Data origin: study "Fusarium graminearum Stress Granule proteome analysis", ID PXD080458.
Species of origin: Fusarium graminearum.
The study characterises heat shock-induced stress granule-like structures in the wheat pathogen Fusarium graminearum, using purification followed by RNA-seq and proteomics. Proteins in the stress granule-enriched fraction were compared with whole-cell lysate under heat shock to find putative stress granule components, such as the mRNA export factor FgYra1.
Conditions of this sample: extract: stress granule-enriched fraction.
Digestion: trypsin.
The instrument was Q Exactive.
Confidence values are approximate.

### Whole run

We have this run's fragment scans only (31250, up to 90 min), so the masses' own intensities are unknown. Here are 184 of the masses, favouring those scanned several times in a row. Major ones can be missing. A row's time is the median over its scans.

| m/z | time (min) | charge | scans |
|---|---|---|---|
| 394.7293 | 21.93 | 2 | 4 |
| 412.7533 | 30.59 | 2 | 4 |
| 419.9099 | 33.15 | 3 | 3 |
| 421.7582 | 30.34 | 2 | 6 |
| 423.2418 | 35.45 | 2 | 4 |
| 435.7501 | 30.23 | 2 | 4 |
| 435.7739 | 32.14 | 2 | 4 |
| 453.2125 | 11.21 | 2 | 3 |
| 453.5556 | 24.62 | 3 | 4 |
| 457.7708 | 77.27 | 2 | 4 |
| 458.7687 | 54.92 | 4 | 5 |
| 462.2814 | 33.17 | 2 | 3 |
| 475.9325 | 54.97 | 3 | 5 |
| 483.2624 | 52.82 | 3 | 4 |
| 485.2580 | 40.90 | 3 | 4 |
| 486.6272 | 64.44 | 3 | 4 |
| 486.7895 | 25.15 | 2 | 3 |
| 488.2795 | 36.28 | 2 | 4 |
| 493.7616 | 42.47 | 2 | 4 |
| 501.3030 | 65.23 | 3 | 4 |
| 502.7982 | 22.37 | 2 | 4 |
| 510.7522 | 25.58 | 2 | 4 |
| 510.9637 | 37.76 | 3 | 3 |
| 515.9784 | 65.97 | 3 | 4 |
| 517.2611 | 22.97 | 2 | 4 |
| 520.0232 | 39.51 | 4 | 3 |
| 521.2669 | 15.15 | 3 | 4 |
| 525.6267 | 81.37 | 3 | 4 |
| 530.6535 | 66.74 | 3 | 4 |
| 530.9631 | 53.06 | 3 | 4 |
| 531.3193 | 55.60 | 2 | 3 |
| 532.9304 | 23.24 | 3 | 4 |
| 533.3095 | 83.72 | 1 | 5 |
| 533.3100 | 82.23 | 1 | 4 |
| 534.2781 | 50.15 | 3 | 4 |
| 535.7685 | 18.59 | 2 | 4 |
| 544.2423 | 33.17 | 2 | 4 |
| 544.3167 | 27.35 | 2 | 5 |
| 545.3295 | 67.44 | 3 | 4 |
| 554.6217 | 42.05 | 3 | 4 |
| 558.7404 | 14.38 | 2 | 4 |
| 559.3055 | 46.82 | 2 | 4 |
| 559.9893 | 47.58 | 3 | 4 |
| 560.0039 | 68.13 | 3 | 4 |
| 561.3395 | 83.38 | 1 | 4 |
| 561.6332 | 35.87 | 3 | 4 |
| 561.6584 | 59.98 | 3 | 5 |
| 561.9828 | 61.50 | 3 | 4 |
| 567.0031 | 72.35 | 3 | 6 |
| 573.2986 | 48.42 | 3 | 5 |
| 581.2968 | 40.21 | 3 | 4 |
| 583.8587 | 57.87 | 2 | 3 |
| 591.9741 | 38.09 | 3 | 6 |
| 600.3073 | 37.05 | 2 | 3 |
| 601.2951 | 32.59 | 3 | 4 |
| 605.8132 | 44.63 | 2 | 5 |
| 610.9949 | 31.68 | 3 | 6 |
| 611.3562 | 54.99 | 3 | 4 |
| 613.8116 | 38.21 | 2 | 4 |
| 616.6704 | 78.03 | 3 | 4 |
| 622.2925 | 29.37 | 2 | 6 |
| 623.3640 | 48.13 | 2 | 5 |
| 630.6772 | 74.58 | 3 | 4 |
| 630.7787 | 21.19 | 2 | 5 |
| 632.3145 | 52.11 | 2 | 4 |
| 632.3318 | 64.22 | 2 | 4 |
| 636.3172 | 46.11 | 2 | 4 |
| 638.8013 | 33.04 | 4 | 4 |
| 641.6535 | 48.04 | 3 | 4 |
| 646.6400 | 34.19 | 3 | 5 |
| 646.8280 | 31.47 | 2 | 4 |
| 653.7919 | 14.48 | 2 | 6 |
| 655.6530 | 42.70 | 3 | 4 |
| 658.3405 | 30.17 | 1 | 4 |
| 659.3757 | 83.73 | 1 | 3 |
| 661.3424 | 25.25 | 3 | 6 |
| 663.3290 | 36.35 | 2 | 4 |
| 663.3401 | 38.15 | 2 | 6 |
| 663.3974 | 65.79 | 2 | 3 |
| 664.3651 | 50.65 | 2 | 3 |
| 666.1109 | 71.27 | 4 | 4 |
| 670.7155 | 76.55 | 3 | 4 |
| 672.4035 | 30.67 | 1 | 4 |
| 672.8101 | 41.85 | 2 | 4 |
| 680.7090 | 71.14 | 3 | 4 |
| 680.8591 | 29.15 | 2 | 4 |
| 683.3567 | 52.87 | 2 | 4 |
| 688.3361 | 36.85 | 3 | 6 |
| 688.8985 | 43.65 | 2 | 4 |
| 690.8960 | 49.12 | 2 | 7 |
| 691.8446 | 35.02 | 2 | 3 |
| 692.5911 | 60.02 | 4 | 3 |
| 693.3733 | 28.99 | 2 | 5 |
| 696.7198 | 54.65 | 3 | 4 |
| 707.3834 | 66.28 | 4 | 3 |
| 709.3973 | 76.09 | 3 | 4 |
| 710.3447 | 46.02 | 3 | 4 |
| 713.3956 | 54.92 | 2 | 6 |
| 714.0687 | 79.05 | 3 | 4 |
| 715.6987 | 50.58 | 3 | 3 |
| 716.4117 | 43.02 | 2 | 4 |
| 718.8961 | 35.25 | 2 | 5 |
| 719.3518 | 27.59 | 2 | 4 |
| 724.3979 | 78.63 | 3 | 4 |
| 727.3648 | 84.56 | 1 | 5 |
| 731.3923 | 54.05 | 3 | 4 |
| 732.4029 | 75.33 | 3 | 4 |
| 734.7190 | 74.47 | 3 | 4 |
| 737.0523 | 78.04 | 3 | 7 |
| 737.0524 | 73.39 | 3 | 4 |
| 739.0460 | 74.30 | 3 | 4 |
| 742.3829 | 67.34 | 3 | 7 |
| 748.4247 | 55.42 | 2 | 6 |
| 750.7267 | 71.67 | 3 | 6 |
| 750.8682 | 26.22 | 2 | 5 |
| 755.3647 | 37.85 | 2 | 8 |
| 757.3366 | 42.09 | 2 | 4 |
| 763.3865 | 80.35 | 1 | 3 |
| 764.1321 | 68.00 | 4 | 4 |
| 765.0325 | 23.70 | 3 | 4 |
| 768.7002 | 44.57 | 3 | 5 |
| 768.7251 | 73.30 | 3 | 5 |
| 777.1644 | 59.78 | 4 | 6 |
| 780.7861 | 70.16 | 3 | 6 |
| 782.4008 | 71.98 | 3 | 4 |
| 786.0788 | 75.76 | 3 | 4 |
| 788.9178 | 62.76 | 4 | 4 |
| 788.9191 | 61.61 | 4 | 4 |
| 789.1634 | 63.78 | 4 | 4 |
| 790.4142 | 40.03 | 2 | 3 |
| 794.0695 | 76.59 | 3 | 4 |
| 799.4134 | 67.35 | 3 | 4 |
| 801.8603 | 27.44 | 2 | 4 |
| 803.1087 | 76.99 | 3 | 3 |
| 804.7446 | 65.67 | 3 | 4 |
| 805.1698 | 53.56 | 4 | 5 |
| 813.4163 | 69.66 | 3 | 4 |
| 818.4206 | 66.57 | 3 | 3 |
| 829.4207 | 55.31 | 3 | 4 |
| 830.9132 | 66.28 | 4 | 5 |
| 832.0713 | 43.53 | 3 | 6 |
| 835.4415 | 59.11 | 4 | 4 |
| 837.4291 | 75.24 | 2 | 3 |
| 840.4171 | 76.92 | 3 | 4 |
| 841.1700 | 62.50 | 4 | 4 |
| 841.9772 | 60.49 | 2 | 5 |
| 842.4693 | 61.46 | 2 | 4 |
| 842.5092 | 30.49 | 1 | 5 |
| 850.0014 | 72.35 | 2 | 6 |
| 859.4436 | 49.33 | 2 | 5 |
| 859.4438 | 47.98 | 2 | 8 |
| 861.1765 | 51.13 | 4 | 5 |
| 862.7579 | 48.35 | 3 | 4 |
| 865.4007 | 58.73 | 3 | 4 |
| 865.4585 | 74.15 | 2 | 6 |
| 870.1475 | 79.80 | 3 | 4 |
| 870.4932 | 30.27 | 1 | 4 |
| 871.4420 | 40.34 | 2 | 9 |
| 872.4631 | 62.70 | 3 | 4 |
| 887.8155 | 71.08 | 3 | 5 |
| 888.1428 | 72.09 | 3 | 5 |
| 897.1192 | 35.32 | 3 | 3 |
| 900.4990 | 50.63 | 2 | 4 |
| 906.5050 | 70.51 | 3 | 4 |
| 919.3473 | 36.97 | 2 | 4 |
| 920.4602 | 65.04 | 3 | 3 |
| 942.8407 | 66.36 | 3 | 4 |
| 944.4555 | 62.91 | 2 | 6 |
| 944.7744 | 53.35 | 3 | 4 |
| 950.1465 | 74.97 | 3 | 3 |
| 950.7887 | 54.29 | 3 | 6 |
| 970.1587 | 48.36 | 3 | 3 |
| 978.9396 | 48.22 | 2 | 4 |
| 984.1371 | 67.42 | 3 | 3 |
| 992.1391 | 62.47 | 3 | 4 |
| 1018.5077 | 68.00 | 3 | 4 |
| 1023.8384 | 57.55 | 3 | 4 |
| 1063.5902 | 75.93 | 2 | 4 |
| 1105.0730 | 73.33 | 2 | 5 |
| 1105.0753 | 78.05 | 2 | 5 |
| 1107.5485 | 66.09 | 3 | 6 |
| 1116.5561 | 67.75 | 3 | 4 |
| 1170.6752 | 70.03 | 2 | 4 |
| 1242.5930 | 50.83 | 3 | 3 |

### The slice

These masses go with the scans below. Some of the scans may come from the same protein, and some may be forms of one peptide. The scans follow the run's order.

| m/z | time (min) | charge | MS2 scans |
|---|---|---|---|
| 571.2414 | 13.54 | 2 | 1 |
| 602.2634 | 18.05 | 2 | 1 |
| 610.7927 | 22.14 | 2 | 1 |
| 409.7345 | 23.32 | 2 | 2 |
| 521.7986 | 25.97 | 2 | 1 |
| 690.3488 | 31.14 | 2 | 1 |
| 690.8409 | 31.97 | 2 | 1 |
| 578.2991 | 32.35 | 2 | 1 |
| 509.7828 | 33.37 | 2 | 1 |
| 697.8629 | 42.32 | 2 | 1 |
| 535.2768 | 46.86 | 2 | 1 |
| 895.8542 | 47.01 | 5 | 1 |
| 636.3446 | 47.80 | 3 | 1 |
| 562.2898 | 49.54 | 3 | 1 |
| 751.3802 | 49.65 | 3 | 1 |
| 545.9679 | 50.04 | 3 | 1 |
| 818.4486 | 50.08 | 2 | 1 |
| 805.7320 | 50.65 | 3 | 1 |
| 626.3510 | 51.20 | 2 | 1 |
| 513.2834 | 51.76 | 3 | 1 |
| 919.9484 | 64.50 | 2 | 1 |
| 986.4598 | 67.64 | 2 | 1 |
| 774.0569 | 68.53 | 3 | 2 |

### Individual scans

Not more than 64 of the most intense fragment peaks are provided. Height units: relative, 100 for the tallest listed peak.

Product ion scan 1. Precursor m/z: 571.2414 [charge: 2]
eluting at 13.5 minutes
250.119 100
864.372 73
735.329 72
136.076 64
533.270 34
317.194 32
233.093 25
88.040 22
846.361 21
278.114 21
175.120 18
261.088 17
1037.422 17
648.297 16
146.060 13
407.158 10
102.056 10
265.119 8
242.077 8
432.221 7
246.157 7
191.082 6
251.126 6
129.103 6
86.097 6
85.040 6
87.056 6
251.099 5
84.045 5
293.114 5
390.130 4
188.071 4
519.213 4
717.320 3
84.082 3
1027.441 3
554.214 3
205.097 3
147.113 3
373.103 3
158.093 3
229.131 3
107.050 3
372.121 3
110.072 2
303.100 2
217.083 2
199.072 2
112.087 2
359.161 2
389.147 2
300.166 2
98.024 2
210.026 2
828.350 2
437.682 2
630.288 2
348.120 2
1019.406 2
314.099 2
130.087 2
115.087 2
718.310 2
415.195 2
Assigned peaks:
y1 +R	175.12
y2 +A	246.16
y3 +A	317.19
y4 +D	432.22
y5 +T	533.27
y6 +D	648.30
y7 +S	735.33
y8 +E	864.37
y9 +Y	1027.44
b2 +NY	278.11
b3 +E	407.16
y1-NH3	158.09
y2-NH3	229.13
y3-NH3	300.17
y4-NH3	415.20
y6-H2O	630.29
y7-H2O	717.32
y7-H2O++	359.16
y8-H2O	846.36
b2-NH3	261.09
b3-H2O	389.15
b3-NH3	390.13
a1	87.06
a2	250.12
int. ES-H2O	199.07
int. ES	217.08
int. YE-CO	265.12
int. YE	293.11
imm E-H2O	84.05
imm D	88.04
imm E	102.06
imm R-NH3	112.09
imm Y	136.08
Assignment: NYESDTDAAR
Assignment confidence: confident
Competing matches: none in contention
From: t-SNARE coiled-coil homology domain-containing protein (FUG_LOCUS474729, A0A2H3HHL2, Gibberella zeae)

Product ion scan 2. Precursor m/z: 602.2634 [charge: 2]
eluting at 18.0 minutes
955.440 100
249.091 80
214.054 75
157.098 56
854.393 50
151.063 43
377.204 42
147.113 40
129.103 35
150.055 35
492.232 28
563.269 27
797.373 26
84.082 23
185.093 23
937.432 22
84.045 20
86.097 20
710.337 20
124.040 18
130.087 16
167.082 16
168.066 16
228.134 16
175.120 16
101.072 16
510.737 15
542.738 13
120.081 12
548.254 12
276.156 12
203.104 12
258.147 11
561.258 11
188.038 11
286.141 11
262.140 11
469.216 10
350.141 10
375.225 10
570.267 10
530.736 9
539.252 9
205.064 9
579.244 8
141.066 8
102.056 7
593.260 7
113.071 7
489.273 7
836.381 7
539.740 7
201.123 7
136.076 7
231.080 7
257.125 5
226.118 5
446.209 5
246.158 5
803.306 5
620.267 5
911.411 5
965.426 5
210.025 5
Assigned peaks:
y1 +K	147.11
y2 +E	276.16
y3 +T	377.20
y4 +D	492.23
y5 +A	563.27
y6 +F	710.34
y7 +S	797.37
y8 +G	854.39
y9 +T	955.44
b2 +TM(ox)	249.09
b3 +T	350.14
y1-H2O	129.10
y1-NH3	130.09
y2-H2O	258.15
y8-H2O	836.38
y9-H2O	937.43
y9-H2O++	469.22
y10-H2O++	542.74
b2-CH4SO	185.09
b2-H2O	231.08
b3-CH4SO	286.14
prec-CH4SO++	570.27
prec-H2O++	593.26
imm E-H2O	84.05
imm K-NH3	84.08
imm E	102.06
imm F	120.08
Assignment: TM(ox)TGSFADTEK
Assignment confidence: confident
Competing matches: none in contention
From: Methyltransferase (FUG_LOCUS452750, A0A2H3G7K7, Gibberella zeae)

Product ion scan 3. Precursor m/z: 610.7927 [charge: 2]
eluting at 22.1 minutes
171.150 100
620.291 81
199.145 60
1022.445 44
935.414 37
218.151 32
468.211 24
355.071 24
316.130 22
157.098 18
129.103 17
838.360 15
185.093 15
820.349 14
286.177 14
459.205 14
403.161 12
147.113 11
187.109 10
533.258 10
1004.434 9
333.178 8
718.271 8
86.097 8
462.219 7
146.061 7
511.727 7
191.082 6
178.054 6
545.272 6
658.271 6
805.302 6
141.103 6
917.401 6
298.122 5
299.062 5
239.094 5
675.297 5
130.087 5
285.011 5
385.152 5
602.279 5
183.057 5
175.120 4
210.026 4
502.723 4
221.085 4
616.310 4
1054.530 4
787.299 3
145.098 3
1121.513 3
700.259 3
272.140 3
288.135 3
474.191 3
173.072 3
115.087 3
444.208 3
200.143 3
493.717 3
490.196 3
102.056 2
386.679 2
Assigned peaks:
y1 +R	175.12
y5	675.30
y8 +FEA	1022.45
y8++	511.73
y9 +V	1121.51
b2 +VV	199.15
y5-NH3	658.27
y8-H2O	1004.43
y8-H2O++	502.72
a2	171.15
prec-NH3++	602.28
imm E	102.06
Assignment: VVFEASEM(ox)HR
Assignment confidence: fairly confident
Competing matches: none in contention
From: Short-chain dehydrogenase (FUG_LOCUS324032, A0A2H3HJV3, Gibberella zeae)

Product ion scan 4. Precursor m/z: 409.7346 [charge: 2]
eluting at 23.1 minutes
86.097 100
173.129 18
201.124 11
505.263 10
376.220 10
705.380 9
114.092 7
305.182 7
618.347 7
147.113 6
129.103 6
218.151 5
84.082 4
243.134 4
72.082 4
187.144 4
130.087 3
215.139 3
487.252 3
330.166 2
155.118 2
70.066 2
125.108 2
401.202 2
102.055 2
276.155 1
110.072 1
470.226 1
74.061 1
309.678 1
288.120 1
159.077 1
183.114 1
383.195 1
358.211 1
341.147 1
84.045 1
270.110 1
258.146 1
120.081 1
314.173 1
Assigned peaks:
y1 +K	147.11
y2 +A	218.15
y3 +S	305.18
y4 +A	376.22
y5 +E	505.26
y6 +I	618.35
y6++	309.68
y7 +S	705.38
b2 +LS	201.12
y1-H2O	129.10
y1-NH3	130.09
y4-H2O	358.21
y5-H2O	487.25
b2-H2O	183.11
a2	173.13
int. AS	159.08
int. IE-CO	215.14
int. IE	243.13
int. EAS-H2O	270.11
int. EAS	288.12
int. IEA	314.17
int. SIE	330.17
int. SIEA	401.20
imm E-H2O	84.05
imm K-NH3	84.08
imm L/I	86.10
imm E	102.06
Assignment: LSIEASAK
Assignment confidence: confident
Competing matches: none in contention
From: Methyltransferase (FUG_LOCUS452750, A0A2H3G7K7, Gibberella zeae)

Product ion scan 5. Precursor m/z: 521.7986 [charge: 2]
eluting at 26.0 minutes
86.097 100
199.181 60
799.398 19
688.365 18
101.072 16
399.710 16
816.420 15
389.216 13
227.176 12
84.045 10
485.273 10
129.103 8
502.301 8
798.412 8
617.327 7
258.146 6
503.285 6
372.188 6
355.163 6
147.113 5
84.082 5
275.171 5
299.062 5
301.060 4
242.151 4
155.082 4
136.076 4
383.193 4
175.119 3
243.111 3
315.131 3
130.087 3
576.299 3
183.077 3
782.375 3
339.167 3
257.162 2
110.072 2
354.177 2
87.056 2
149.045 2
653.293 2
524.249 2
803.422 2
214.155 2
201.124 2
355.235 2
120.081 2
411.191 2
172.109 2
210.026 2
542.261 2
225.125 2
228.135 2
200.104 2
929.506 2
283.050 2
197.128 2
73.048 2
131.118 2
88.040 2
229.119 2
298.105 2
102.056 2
Assigned peaks:
y1 +K	147.11
y2 +Q	275.17
y3 +N	389.22
y4 +L	502.30
y5 +D	617.33
y6 +A	688.37
y7 +Q	816.42
y8 +I	929.51
b2 +LI	227.18
b3 +Q	355.24
y1-H2O	129.10
y1-NH3	130.09
y2-H2O	257.16
y2-NH3	258.15
y3-NH3	372.19
y4-NH3	485.27
y7-H2O	798.41
y7-NH3	799.40
y7-H2O++	399.71
a2	199.18
int. QA-CO	172.11
int. QA	200.10
int. DL-CO	201.12
int. IQ-CO	214.16
int. LN	228.14
int. DL	229.12
int. IQ	242.15
int. NQ	243.11
int. QAD	315.13
imm Q-NH3	84.05
imm K-NH3	84.08
imm L/I	86.10
imm N	87.06
imm D	88.04
imm Q	101.07
Assignment: LIQADLNQK
Assignment confidence: confident
Competing matches: none in contention
From: t-SNARE coiled-coil homology domain-containing protein (FUG_LOCUS474729, A0A2H3HHL2, Gibberella zeae)

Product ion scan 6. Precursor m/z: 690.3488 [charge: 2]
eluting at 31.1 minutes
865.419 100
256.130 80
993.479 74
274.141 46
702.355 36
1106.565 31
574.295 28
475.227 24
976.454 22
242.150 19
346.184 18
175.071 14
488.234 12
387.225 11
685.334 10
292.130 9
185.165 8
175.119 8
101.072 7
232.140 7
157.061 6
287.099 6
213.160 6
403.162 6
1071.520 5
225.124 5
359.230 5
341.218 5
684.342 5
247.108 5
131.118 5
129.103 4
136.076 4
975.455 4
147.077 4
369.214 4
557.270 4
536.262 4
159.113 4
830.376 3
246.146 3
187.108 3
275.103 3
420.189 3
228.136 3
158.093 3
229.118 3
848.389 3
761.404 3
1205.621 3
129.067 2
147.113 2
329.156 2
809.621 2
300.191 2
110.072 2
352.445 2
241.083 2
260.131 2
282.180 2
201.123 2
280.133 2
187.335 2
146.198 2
Assigned peaks:
y1 +R	175.12
y2 +G	232.14
y3 +N	346.18
y4 +E	475.23
y5 +V	574.30
y6 +Q	702.36
y7 +Y	865.42
y8 +Q	993.48
y9 +L	1106.57
y10 +V	1205.62
b2 +SS	175.07
b3 +V	274.14
b4 +L	387.23
y1-NH3	158.09
y3-NH3	329.16
y5-NH3	557.27
y6-H2O	684.34
y6-NH3	685.33
y7-NH3	848.39
y8-NH3	976.45
y8-H2O++	488.23
b2-H2O	157.06
b3-H2O	256.13
b4-H2O	369.21
a2	147.08
a3	246.15
a4	359.23
int. SV-CO	159.11
int. VL-CO	185.17
int. SV	187.11
int. VE-CO	201.12
int. VL	213.16
int. QV	228.14
int. VE	229.12
int. LQ	242.15
int. SVL-H2O	282.18
int. QY	292.13
int. SVL	300.19
int. VLQ	341.22
int. QYQ	420.19
imm Q	101.07
imm Y	136.08
Assignment: SSVLQYQVENGR
Assignment confidence: confident
Competing matches: none in contention
From: Methyltransferase (FUG_LOCUS452750, A0A2H3G7K7, Gibberella zeae)

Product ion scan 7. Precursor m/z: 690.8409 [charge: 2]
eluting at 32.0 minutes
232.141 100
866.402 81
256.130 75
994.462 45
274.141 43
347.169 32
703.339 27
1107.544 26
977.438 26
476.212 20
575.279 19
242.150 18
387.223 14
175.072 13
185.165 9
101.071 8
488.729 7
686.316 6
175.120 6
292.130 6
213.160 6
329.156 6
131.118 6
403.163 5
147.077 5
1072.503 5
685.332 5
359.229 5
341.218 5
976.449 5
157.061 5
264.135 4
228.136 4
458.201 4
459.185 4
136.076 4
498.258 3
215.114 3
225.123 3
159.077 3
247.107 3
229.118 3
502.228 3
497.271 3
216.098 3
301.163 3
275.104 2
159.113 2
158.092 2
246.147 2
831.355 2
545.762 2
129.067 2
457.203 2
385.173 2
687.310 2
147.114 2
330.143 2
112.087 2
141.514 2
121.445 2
Against scan 6, the neutral mass is about 0.98 Da heavier. Recurring here: that scan's b2, b3, b4, y1 and y2. Shifted by that mass: that scan's y3 to 347.17, y4 to 476.21, y5 to 575.28, y6 to 703.34, y7 to 866.40.
Assigned peaks:
y1 +R	175.12
y2 +G	232.14
y3 +N(deam)	347.17
y4 +E	476.21
y5 +V	575.28
y6 +Q	703.34
y7 +Y	866.40
y8 +Q	994.46
y9 +L	1107.54
b2 +SS	175.07
b3 +V	274.14
b4 +L	387.22
y1-NH3	158.09
y2-NH3	215.11
y3-H2O	329.16
y3-NH3	330.14
y4-H2O	458.20
y4-NH3	459.19
y6-H2O	685.33
y6-NH3	686.32
y8-H2O	976.45
y8-NH3	977.44
y8-H2O++	488.73
y9-NH3++	545.76
b2-H2O	157.06
b3-H2O	256.13
b5-H2O	497.27
b5-NH3	498.26
a2	147.08
a3	246.15
a4	359.23
int. VL-CO	185.17
int. VL	213.16
int. QV	228.14
int. VE	229.12
int. LQ	242.15
int. QY-CO	264.14
int. QY	292.13
int. VLQ	341.22
imm Q	101.07
imm R-NH3	112.09
imm Y	136.08
Assignment: SSVLQYQVEN(deam)GR
Assignment confidence: confident
Competing matches: none in contention
From: Methyltransferase (FUG_LOCUS452750, A0A2H3G7K7, Gibberella zeae)

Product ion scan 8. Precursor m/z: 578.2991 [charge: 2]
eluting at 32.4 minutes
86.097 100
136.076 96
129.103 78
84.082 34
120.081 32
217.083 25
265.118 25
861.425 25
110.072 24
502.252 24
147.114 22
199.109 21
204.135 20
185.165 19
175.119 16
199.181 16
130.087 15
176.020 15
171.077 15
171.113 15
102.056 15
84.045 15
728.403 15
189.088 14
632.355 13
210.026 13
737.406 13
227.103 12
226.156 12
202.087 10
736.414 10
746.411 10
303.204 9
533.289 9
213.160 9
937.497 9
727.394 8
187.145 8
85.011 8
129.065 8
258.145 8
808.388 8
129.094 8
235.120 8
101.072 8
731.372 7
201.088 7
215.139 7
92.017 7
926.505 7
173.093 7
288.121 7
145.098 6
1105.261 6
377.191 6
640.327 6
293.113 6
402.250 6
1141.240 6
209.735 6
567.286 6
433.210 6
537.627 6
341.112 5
Assigned peaks: none made
Assignment: not identified

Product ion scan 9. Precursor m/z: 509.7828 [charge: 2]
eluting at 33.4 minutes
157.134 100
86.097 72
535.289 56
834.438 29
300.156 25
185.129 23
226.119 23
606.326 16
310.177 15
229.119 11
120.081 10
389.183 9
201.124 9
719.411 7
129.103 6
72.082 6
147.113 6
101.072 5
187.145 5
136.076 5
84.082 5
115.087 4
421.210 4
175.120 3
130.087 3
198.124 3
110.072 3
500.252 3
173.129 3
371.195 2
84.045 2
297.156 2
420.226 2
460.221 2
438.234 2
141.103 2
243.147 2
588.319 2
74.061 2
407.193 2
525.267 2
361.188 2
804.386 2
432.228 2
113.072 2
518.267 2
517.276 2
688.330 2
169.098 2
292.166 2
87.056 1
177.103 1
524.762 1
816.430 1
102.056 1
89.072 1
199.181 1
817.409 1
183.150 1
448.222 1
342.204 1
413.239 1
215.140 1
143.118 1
Assigned peaks:
y1 +K	147.11
y2 +Y	310.18
y3 +Q	438.23
y4 +P	535.29
y5 +A	606.33
y6 +L	719.41
y7 +D	834.44
b2 +AI	185.13
b3 +D	300.16
b4 +L	413.24
y1-H2O	129.10
y1-NH3	130.09
y2-H2O	292.17
y3-H2O	420.23
y3-NH3	421.21
y4-H2O	517.28
y4-NH3	518.27
y7-H2O	816.43
y7-NH3	817.41
a2	157.13
int. AP-CO	141.10
int. AP	169.10
int. PQ-CO	198.12
int. ID-CO	201.12
int. PQ	226.12
int. ID	229.12
int. APQ	297.16
int. IDL	342.20
int. PQY	389.18
int. APQY	460.22
imm Q-NH3	84.05
imm K-NH3	84.08
imm L/I	86.10
imm Q	101.07
imm Y	136.08
Assignment: AIDLAPQYK
Assignment confidence: confident
Competing matches: none in contention
From: Methyltransferase (FUG_LOCUS452750, A0A2H3G7K7, Gibberella zeae)

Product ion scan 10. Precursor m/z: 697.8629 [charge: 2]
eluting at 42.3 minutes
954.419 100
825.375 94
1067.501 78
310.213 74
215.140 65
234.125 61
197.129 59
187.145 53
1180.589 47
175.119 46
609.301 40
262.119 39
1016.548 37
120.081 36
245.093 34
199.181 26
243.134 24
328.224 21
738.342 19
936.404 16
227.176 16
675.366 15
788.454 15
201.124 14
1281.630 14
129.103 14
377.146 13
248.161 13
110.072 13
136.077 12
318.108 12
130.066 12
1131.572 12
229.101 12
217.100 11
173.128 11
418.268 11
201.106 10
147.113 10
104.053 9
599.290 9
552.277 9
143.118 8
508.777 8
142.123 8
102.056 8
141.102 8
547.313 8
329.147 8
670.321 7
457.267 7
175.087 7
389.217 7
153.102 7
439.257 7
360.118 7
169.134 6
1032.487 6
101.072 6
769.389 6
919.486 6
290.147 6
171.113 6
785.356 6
Assigned peaks:
y1 +R	175.12
y2 +D	290.15
y3 +V	389.22
y4 +Y	552.28
y5 +G	609.30
y6 +E	738.34
y7 +S	825.38
y8 +E	954.42
y9 +L	1067.50
y10 +L	1180.59
y11 +T	1281.63
b2 +IT	215.14
b3 +L	328.22
y8-H2O	936.40
b2-H2O	197.13
b3-H2O	310.21
a2	187.15
int. LL-CO	199.18
int. LL	227.18
int. LE	243.13
int. TLLE	457.27
imm E	102.06
imm Y	136.08
Assignment: ITLLESEGYVDR
Assignment confidence: confident
Competing matches: none in contention
From: t-SNARE coiled-coil homology domain-containing protein (FUG_LOCUS474729, A0A2H3HHL2, Gibberella zeae)

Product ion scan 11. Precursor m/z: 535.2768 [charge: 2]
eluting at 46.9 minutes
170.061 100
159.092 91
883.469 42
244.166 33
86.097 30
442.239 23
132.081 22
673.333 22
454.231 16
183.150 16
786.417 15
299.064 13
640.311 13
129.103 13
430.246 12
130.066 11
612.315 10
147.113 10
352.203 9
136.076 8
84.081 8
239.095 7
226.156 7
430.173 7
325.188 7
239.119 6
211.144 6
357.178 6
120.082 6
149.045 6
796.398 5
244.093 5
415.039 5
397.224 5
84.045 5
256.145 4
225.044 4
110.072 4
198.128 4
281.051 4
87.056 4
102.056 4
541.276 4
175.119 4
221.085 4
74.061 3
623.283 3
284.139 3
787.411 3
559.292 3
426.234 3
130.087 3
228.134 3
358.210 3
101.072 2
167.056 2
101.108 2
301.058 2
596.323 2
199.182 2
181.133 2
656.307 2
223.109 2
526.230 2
Assigned peaks:
y1 +K	147.11
y2 +P	244.17
y3 +W	430.25
y4 +E	559.29
y5 +N	673.33
y6 +I	786.42
y7 +P	883.47
y7++	442.24
b2 +WP	284.14
b3 +I	397.22
b5 +NE	640.31
y1-H2O	129.10
y1-NH3	130.09
y2-H2O	226.16
y4-H2O	541.28
y5-NH3	656.31
b5-NH3	623.28
a2	256.15
a5	612.32
int. PI-CO	183.15
int. PI	211.14
int. IN	228.13
int. NE	244.09
int. PIN	325.19
int. INE	357.18
int. NEW	430.17
int. PINE	454.23
imm E-H2O	84.05
imm K-NH3	84.08
imm L/I	86.10
imm N	87.06
imm K	101.11
imm E	102.06
imm W	159.09
Assignment: WPINEWPK
Assignment confidence: confident
Competing matches: none in contention
From: Methyltransferase (FUG_LOCUS452750, A0A2H3G7K7, Gibberella zeae)

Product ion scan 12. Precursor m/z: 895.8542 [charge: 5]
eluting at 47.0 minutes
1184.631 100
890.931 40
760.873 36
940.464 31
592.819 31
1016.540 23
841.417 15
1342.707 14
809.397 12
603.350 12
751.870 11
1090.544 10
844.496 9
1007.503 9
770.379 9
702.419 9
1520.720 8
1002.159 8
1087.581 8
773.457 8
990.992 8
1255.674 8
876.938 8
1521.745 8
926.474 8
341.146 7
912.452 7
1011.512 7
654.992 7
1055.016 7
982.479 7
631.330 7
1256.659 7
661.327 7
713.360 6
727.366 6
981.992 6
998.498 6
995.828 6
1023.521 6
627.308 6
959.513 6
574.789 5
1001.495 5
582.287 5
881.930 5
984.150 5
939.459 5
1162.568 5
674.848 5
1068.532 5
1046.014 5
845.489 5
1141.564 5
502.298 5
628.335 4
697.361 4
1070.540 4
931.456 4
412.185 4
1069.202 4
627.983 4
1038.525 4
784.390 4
Assigned peaks: none made
Assignment: unidentified

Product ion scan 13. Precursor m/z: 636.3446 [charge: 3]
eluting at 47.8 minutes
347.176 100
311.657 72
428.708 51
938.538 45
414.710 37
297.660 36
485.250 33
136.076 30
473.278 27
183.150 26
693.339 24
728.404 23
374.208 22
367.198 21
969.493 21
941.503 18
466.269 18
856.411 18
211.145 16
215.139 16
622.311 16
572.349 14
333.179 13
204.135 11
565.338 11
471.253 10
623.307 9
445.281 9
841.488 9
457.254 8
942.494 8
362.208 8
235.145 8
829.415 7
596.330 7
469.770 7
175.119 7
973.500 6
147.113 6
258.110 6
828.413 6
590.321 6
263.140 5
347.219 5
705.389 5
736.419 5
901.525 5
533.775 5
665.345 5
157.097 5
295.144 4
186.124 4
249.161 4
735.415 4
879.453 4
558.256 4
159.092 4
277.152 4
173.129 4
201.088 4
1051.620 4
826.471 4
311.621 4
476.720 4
Assigned peaks:
y1 +K	147.11
y2 +G	204.14
y3 +Y	367.20
y4 +V	466.27
y5 +V	565.34
y6 +Y	728.40
y7 +I	841.49
y8 +P	938.54
y8++	469.77
y9 +I	1051.62
b4	485.25
b5 +H	622.31
b5++	311.66
b6 +A	693.34
b6++	347.18
b7 +Y	856.41
b7++	428.71
b8 +I	969.49
b9++ +P	533.78
b10++ +I	590.32
y2-H2O	186.12
a4	457.25
a7	828.41
a8	941.50
int. IP-CO	183.15
int. IP	211.15
int. YV-CO	235.15
int. YV	263.14
int. YVV	362.21
int. YIP	374.21
int. PIYV	473.28
int. PIYVV	572.35
int. PIYVVY	735.42
imm Y	136.08
Assignment: DRNVHAYIPIYVVYGK
Assignment confidence: confident
Competing matches: none in contention
From: Methyltransferase (FUG_LOCUS452750, A0A2H3G7K7, Gibberella zeae)

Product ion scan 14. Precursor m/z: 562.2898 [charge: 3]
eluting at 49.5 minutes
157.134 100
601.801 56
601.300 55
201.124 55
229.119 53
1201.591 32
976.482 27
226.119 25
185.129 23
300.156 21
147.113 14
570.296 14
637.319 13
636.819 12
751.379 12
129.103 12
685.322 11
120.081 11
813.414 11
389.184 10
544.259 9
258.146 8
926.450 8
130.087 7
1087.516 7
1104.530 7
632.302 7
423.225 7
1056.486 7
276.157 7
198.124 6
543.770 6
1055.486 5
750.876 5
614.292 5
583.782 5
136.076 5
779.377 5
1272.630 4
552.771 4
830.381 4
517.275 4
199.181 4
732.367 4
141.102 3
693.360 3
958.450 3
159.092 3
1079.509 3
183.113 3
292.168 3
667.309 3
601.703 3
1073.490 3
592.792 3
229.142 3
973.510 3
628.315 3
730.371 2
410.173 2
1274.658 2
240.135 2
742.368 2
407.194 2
Compared with scan 9, the neutral mass is about 666.30 Da heavier. The peaks in common include scan 9's b2, b3 and y1. Shifted by that mass: that scan's y2 to 976.48 (y7 here), y3 to 1104.53 (y8 here), y4 to 1201.59 (y9 here), y5 to 1272.63 (y10 here).
Assigned peaks:
y1 +K	147.11
y2 +E	276.16
y3 +F	423.23
y4 +F	570.30
y5 +D	685.32
y6 +K	813.41
y7 +Y	976.48
y8 +Q	1104.53
y8++	552.77
y9 +P	1201.59
y9++	601.30
y10 +A	1272.63
y10++	636.82
y11++ +L	693.36
y12++ +D	750.88
b2 +AI	185.13
b3 +D	300.16
y1-H2O	129.10
y1-NH3	130.09
y2-H2O	258.15
y5-H2O	667.31
y8-NH3	1087.52
y8-H2O++	543.77
y8-NH3++	544.26
y9-NH3++	592.79
y12-NH3++	742.37
a2	157.13
int. PQ-CO	198.12
int. ID-CO	201.12
int. PQ	226.12
int. ID	229.12
int. YK	292.17
int. PQY	389.18
int. YKD	407.19
int. DFF	410.17
int. PQYK	517.28
int. PQYKD	632.30
int. PQYKDF	779.38
imm F	120.08
imm Y	136.08
y9++ 13C	601.80
y10++ 13C	637.32
Assignment: AIDLAPQYKDFFEK
Assignment confidence: confident
Competing matches: none in contention
From: Methyltransferase (FUG_LOCUS452750, A0A2H3G7K7, Gibberella zeae)

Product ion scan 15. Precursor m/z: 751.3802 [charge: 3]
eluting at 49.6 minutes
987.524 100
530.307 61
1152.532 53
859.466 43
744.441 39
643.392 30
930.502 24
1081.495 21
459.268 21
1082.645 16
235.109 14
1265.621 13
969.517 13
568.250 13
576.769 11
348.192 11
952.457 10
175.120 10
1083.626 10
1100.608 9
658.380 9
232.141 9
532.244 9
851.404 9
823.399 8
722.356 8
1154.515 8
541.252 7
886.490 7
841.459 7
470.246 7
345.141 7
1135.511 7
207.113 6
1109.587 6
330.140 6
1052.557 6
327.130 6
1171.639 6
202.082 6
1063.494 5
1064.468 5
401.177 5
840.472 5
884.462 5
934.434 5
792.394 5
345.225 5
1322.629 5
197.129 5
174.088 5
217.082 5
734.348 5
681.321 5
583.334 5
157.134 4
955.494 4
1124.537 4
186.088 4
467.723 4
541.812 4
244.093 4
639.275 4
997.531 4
Assigned peaks:
y1 +R	175.12
y2 +G	232.14
y3 +L	345.23
y4 +N	459.27
y5 +A	530.31
y6 +L	643.39
y7 +T	744.44
y8 +D	859.47
y9 +A	930.50
y10 +G	987.52
y11 +I	1100.61
y12 +A	1171.64
b2 +NS	202.08
b3 +Q	330.14
b4 +A	401.18
b7 +LAH	722.36
b8 +E	851.40
b9 +T	952.46
b10 +E	1081.50
b10++	541.25
b11 +A	1152.53
b11++	576.77
b12 +I	1265.62
b13 +G	1322.63
y8-H2O	841.46
y10-H2O	969.52
b9-H2O	934.43
b9-H2O++	467.72
b10-H2O	1063.49
b10-NH3	1064.47
b10-H2O++	532.24
b11-NH3	1135.51
b11-NH3++	568.25
a2	174.09
a11	1124.54
int. AN	186.09
int. DT	217.08
int. GAD	244.09
int. GADT	345.14
Assignment: NSQALAHETEAIGADTLANLGR
Assignment confidence: confident
Competing matches: none in contention
From: t-SNARE coiled-coil homology domain-containing protein (FUG_LOCUS474729, A0A2H3HHL2, Gibberella zeae)

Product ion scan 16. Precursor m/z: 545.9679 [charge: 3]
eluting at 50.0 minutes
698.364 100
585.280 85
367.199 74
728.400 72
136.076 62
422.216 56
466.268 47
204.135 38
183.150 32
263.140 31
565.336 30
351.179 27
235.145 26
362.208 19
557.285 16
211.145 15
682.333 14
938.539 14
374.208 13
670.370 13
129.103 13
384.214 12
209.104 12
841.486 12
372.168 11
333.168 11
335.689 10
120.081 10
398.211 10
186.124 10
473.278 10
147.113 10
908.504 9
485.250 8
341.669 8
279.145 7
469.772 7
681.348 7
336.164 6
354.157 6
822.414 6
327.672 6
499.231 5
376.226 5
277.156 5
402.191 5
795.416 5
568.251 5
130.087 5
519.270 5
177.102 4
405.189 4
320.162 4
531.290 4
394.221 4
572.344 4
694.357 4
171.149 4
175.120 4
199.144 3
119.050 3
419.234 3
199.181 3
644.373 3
Relative to scan 13, the neutral mass is about 271.13 Da lighter. The peaks in common include that scan's y2, y3, y4, y5, y6, y7, y8 and y8++. Shifted by that mass, divided by the ion's charge: scan 13's b5 to 351.18 (b3 here), b6 to 422.22 (b4 here), b7 to 585.28 (b5 here), b8 to 698.36 (b6 here), b9++ to 398.21 (b7++ here).
Assigned peaks:
y1 +K	147.11
y2 +G	204.14
y3 +Y	367.20
y4 +V	466.27
y5 +V	565.34
y6 +Y	728.40
y7 +I	841.49
y8 +P	938.54
y8++	469.77
b3 +NVH	351.18
b4 +A	422.22
b5 +Y	585.28
b6 +I	698.36
b7 +P	795.42
b7++	398.21
b8 +I	908.50
y1-H2O	129.10
y1-NH3	130.09
b3-H2O	333.17
b4-NH3	405.19
b5-NH3	568.25
a2	186.12
a4	394.22
a5	557.29
a6	670.37
int. VV-CO	171.15
int. IP-CO	183.15
int. VV	199.14
int. HA	209.10
int. IP	211.15
int. YV-CO	235.15
int. YV	263.14
int. YI	277.16
int. VYG	320.16
int. YVV	362.21
int. HAY	372.17
int. YIP	374.21
int. IYV	376.23
int. PIYV	473.28
int. HAYI	485.25
int. PIYVV	572.34
imm Y	136.08
Assignment: NVHAYIPIYVVYGK
Assignment confidence: confident
Competing matches: none in contention
From: Methyltransferase (FUG_LOCUS452750, A0A2H3G7K7, Gibberella zeae)

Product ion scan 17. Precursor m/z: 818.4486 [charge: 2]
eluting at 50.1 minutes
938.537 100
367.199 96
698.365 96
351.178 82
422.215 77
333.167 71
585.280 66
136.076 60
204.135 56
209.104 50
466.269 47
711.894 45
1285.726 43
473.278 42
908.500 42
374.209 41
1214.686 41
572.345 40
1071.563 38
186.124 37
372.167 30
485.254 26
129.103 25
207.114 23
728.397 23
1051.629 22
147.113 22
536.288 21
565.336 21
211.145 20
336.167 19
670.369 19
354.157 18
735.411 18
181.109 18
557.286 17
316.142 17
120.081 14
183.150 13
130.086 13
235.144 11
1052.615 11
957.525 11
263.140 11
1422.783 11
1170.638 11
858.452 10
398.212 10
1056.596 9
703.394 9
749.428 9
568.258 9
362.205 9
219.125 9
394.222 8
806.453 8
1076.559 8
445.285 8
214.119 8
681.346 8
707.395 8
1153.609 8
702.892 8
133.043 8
The same neutral mass as scan 16, at another charge and at about the same time. The peaks in common include scan 16's b8, y1, y2, y3, y4, y5, y6 and y8.
Assigned peaks:
y1 +K	147.11
y2 +G	204.14
y3 +Y	367.20
y4 +V	466.27
y5 +V	565.34
y6 +Y	728.40
y8 +PI	938.54
y9 +I	1051.63
y10 +Y	1214.69
y11 +A	1285.73
y12 +H	1422.78
y12++	711.89
b2 +NV	214.12
b3 +H	351.18
b4 +A	422.22
b5 +Y	585.28
b6 +I	698.37
b7++ +P	398.21
b8 +I	908.50
b9 +Y	1071.56
b9++	536.29
b10 +V	1170.64
y1-H2O	129.10
y1-NH3	130.09
b3-H2O	333.17
b5-NH3	568.26
b10-NH3	1153.61
a2	186.12
a4	394.22
a5	557.29
a6	670.37
int. HA-CO	181.11
int. IP-CO	183.15
int. HA	209.10
int. IP	211.15
int. YV-CO	235.14
int. YV	263.14
int. HAY	372.17
int. YIP	374.21
int. PIYV	473.28
int. HAYI	485.25
int. PIYVV	572.35
int. PIYVVY	735.41
imm Y	136.08
Assignment: NVHAYIPIYVVYGK
Assignment confidence: confident
Competing matches: none in contention
From: Methyltransferase (FUG_LOCUS452750, A0A2H3G7K7, Gibberella zeae)

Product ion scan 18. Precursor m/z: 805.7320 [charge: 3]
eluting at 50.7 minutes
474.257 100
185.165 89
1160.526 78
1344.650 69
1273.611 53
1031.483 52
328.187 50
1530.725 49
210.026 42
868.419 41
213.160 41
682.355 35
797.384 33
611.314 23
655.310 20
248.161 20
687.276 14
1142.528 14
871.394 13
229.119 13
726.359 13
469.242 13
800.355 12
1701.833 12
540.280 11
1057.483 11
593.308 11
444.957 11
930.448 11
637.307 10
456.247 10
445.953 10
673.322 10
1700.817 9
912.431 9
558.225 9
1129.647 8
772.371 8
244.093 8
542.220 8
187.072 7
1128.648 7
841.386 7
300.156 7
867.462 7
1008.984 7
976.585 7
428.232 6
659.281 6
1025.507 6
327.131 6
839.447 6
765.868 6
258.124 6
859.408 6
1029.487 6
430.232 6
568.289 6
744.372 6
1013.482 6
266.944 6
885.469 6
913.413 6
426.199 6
Assigned peaks:
y2 +TK	248.16
y4 +PE	474.26
y5 +H	611.31
y6 +A	682.36
y7 +D	797.38
y8 +A	868.42
y9 +Y	1031.48
y10 +E	1160.53
y11 +I	1273.61
y11++	637.31
y12 +A	1344.65
y13 +W	1530.73
y13++	765.87
y19++	1008.98
b2 +VL	213.16
b3 +D	328.19
b5 +AG	456.25
b10	885.47
y4-NH3++	229.12
y5-H2O	593.31
y8-NH3++	426.20
b10-H2O	867.46
a2	185.17
int. DA	187.07
int. DAG	244.09
int. WA	258.12
int. LDA	300.16
int. GLWA	428.23
Assignment: VLDAGTGTGLWAIEYADAHPETK
Assignment confidence: confident
Competing matches: none in contention
From: Methyltransferase (FUG_LOCUS452750, A0A2H3G7K7, Gibberella zeae)

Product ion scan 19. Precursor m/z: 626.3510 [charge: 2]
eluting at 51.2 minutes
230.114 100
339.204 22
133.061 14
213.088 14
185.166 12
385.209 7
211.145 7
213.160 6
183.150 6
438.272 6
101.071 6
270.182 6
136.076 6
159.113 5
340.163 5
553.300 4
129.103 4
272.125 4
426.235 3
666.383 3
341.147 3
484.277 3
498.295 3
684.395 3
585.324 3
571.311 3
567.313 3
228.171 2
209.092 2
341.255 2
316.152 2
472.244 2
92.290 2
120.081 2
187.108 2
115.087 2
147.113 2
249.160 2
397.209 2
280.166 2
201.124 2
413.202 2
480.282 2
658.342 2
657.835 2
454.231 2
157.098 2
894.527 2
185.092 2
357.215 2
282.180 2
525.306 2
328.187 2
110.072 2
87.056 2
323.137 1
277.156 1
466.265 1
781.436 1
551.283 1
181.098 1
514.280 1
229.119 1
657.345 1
Assigned peaks:
y1 +N	133.06
y2 +P	230.11
b2 +VI	213.16
b3 +G	270.18
b5 +VD	484.28
b7 +LS	684.40
b9 +PI	894.53
y2-NH3	213.09
y3-H2O	340.16
y3-NH3	341.15
y4-NH3	454.23
y5-NH3	551.28
b5-H2O	466.27
b7-H2O	666.38
a2	185.17
int. GV-CO	129.10
int. GV	157.10
int. PI-CO	183.15
int. SP	185.09
int. LS	201.12
int. PI	211.15
int. DL	229.12
int. GVD	272.13
int. DLS	316.15
int. VDL	328.19
int. PIQ	339.20
int. IGVD	385.21
int. DLSP	413.20
int. SPIQ	426.24
imm N	87.06
imm Q	101.07
Assignment: VIGVDLSPIQPN
Assignment confidence: fairly confident
Competing matches: none in contention
From: Methyltransferase (FUG_LOCUS452750, A0A2H3G7K7, Gibberella zeae)

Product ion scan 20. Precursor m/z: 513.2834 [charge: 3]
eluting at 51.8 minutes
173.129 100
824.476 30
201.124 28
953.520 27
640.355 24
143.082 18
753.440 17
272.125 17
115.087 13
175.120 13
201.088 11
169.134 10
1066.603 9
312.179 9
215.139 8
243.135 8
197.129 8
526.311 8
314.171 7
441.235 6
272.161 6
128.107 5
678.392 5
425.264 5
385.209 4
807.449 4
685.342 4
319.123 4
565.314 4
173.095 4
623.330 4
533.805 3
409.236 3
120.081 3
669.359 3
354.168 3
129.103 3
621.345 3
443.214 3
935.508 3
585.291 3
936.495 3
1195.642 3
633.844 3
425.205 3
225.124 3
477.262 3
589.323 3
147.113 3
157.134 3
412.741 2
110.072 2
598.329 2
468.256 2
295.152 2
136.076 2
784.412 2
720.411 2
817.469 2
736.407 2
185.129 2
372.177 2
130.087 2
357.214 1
Assigned peaks:
y1 +R	175.12
y2 +H	312.18
y3 +L	425.26
y4 +T	526.31
y5 +N	640.36
y6 +L	753.44
y7 +A	824.48
y7++	412.74
y8 +E	953.52
y8++	477.26
y9 +L	1066.60
y9++	533.81
y10 +E	1195.64
y10++	598.33
y11++ +A	633.84
y12++ +A	669.36
b2 +SL	201.12
b3 +A	272.16
y2-NH3	295.15
y5-NH3	623.33
y6-NH3	736.41
y7-NH3	807.45
y8-H2O	935.51
y8-NH3	936.50
y8-H2O++	468.26
y10-H2O++	589.32
a2	173.13
int. AA-CO	115.09
int. AA	143.08
int. LA-CO	157.13
int. LA	185.13
int. TL-H2O	197.13
int. AE	201.09
int. TL	215.14
int. EL-H2O	225.12
int. EL	243.14
int. AAE	272.13
int. AEL	314.17
int. ELE-H2O	354.17
int. ELE	372.18
int. LAAE	385.21
int. AELE	443.21
imm H	110.07
Assignment: SLAAELEALNTLHR
Assignment confidence: confident
Competing matches: none in contention
From: Uncharacterized protein (FUG_LOCUS511772, A0A2H3H8R0, Gibberella zeae)

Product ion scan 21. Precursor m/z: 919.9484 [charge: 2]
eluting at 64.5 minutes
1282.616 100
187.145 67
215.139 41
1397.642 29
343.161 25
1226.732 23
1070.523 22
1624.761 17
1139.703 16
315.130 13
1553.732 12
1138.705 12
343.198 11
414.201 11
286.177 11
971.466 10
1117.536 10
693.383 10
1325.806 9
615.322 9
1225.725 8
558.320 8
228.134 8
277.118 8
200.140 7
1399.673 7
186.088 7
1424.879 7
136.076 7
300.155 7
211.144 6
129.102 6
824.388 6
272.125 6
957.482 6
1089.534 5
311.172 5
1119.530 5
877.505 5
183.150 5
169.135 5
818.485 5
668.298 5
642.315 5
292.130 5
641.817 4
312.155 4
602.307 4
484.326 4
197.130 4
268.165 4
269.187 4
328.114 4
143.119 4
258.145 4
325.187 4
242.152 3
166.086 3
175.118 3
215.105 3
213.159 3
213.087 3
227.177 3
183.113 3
Assigned peaks:
y1 +F	166.09
y5	668.30
y6 +R	824.39
y7 +F	971.47
y8 +V	1070.52
y10 +PD	1282.62
y10++	641.82
y11 +D	1397.64
y13 +GV	1553.73
y14 +A	1624.76
b2 +TI	215.14
b3 +A	286.18
b4 +G	343.20
y2-H2O	277.12
b2-H2O	197.13
b3-H2O	268.17
b4-H2O	325.19
a2	187.15
int. DP	213.09
int. VD	215.11
int. AGV	228.13
int. IAG	242.15
int. GVD	272.13
int. VDP	312.16
int. DPD	328.11
int. AGVD	343.16
y10++ 13C	642.32
Assignment: TIAGVDPDVFRPEFEF
Assignment confidence: confident
Competing matches: none in contention
From: Peroxisomal targeting signal receptor (FUG_LOCUS257704, A0A2H3FXC5, Gibberella zeae)
Looks chimeric with: NAEVVVSPPALYLPLVR (2+, m/z 919.03): y1 175.12, b2 186.09, b3 315.13, b4 414.20, y4 484.33, y10 1138.71, y11 1225.73

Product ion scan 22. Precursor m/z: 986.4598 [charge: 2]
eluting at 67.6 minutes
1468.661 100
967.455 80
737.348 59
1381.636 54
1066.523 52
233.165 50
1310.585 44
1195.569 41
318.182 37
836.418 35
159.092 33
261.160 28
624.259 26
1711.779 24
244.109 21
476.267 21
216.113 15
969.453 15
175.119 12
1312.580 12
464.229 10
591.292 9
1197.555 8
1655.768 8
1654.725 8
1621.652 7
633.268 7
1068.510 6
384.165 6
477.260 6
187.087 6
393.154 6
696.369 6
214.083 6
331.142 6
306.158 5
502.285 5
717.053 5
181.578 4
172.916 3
Assigned peaks:
y1 +R	175.12
y2 +M	306.16
y4 +SA	464.23
y5 +C(cam)	624.26
y6 +L	737.35
y7 +V	836.42
y8 +M	967.46
y9 +V	1066.52
y10 +E	1195.57
y11 +D	1310.59
y12 +A	1381.64
y13 +S	1468.66
y14 +W	1654.73
y15 +G	1711.78
b2 +FL	261.16
b3 +G	318.18
b5 +WS	591.29
a2	233.17
int. GW-CO	216.11
int. GW	244.11
int. GWS	331.14
imm W	159.09
Assignment: FLGWSADEVMVLC(cam)SAMR
Assignment confidence: confident
Competing matches: none in contention
From: Methyltransferase (FUG_LOCUS452750, A0A2H3G7K7, Gibberella zeae)

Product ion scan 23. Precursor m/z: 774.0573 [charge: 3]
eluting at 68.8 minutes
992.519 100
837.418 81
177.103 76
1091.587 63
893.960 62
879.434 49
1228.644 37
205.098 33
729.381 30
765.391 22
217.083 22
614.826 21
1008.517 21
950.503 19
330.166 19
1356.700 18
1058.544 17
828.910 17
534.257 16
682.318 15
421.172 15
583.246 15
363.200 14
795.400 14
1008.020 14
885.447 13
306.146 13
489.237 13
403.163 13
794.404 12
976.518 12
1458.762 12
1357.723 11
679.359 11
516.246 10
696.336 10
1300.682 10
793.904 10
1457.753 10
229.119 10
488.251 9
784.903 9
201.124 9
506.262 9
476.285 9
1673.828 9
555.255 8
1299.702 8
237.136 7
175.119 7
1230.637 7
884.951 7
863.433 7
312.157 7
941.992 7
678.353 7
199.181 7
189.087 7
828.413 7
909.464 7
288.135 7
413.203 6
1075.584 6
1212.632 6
Assigned peaks: none made
Assignment: unidentified

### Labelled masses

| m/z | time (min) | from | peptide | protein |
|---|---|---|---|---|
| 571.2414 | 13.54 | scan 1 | NYESDTDAAR | t-SNARE coiled-coil homology domain-containing protein (A0A2H3HHL2) |
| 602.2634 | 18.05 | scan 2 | TM(ox)TGSFADTEK | Methyltransferase (A0A2H3G7K7) |
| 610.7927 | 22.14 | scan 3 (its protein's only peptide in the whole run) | VVFEASEM(ox)HR | Short-chain dehydrogenase (A0A2H3HJV3) (rests on one peptide) |
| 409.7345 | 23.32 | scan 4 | LSIEASAK | Methyltransferase (A0A2H3G7K7) |
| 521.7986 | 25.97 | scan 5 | LIQADLNQK | t-SNARE coiled-coil homology domain-containing protein (A0A2H3HHL2) |
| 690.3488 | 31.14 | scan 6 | SSVLQYQVENGR | Methyltransferase (A0A2H3G7K7) |
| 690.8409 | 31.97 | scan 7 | SSVLQYQVEN(deam)GR | Methyltransferase (A0A2H3G7K7) |
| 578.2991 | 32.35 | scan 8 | unknown | - |
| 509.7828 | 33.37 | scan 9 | AIDLAPQYK | Methyltransferase (A0A2H3G7K7) |
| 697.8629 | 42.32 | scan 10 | ITLLESEGYVDR | t-SNARE coiled-coil homology domain-containing protein (A0A2H3HHL2) |
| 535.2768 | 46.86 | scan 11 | WPINEWPK | Methyltransferase (A0A2H3G7K7) |
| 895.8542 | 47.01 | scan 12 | unknown | - |
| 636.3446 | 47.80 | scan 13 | DRNVHAYIPIYVVYGK | Methyltransferase (A0A2H3G7K7) |
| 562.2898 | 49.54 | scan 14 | AIDLAPQYKDFFEK | Methyltransferase (A0A2H3G7K7) |
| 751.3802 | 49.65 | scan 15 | NSQALAHETEAIGADTLANLGR | t-SNARE coiled-coil homology domain-containing protein (A0A2H3HHL2) |
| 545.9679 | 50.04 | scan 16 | NVHAYIPIYVVYGK | Methyltransferase (A0A2H3G7K7) |
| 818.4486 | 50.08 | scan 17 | NVHAYIPIYVVYGK | Methyltransferase (A0A2H3G7K7) |
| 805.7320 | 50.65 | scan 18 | VLDAGTGTGLWAIEYADAHPETK | Methyltransferase (A0A2H3G7K7) |
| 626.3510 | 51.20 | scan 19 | VIGVDLSPIQPN | Methyltransferase (A0A2H3G7K7) |
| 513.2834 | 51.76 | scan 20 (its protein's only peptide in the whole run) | SLAAELEALNTLHR | Uncharacterized protein (A0A2H3H8R0) (rests on one peptide) |
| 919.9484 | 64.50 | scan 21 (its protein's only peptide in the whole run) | TIAGVDPDVFRPEFEF | Peroxisomal targeting signal receptor (A0A2H3FXC5) (rests on one peptide) |
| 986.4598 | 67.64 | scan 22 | FLGWSADEVMVLC(cam)SAMR | Methyltransferase (A0A2H3G7K7) |
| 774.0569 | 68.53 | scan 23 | unknown | - |

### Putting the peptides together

- Scans 1, 5, 10 and 15: 4 peptides of t-SNARE coiled-coil homology domain-containing protein (FUG_LOCUS474729, A0A2H3HHL2, Gibberella zeae). These scans cover residues 23-31, 85-94, 146-167 and 177-188 of its 227 residues.
- Scans 2, 4, 6, 7, 9, 11, 13, 14, 16, 17, 18, 19 and 22: 11 peptides of Methyltransferase (FUG_LOCUS452750, A0A2H3G7K7, Gibberella zeae). These scans cover residues 39-50, 100-134, 164-174, 217-224, 228-241, 254-261, 291-307 and 312-327 of its 337 residues.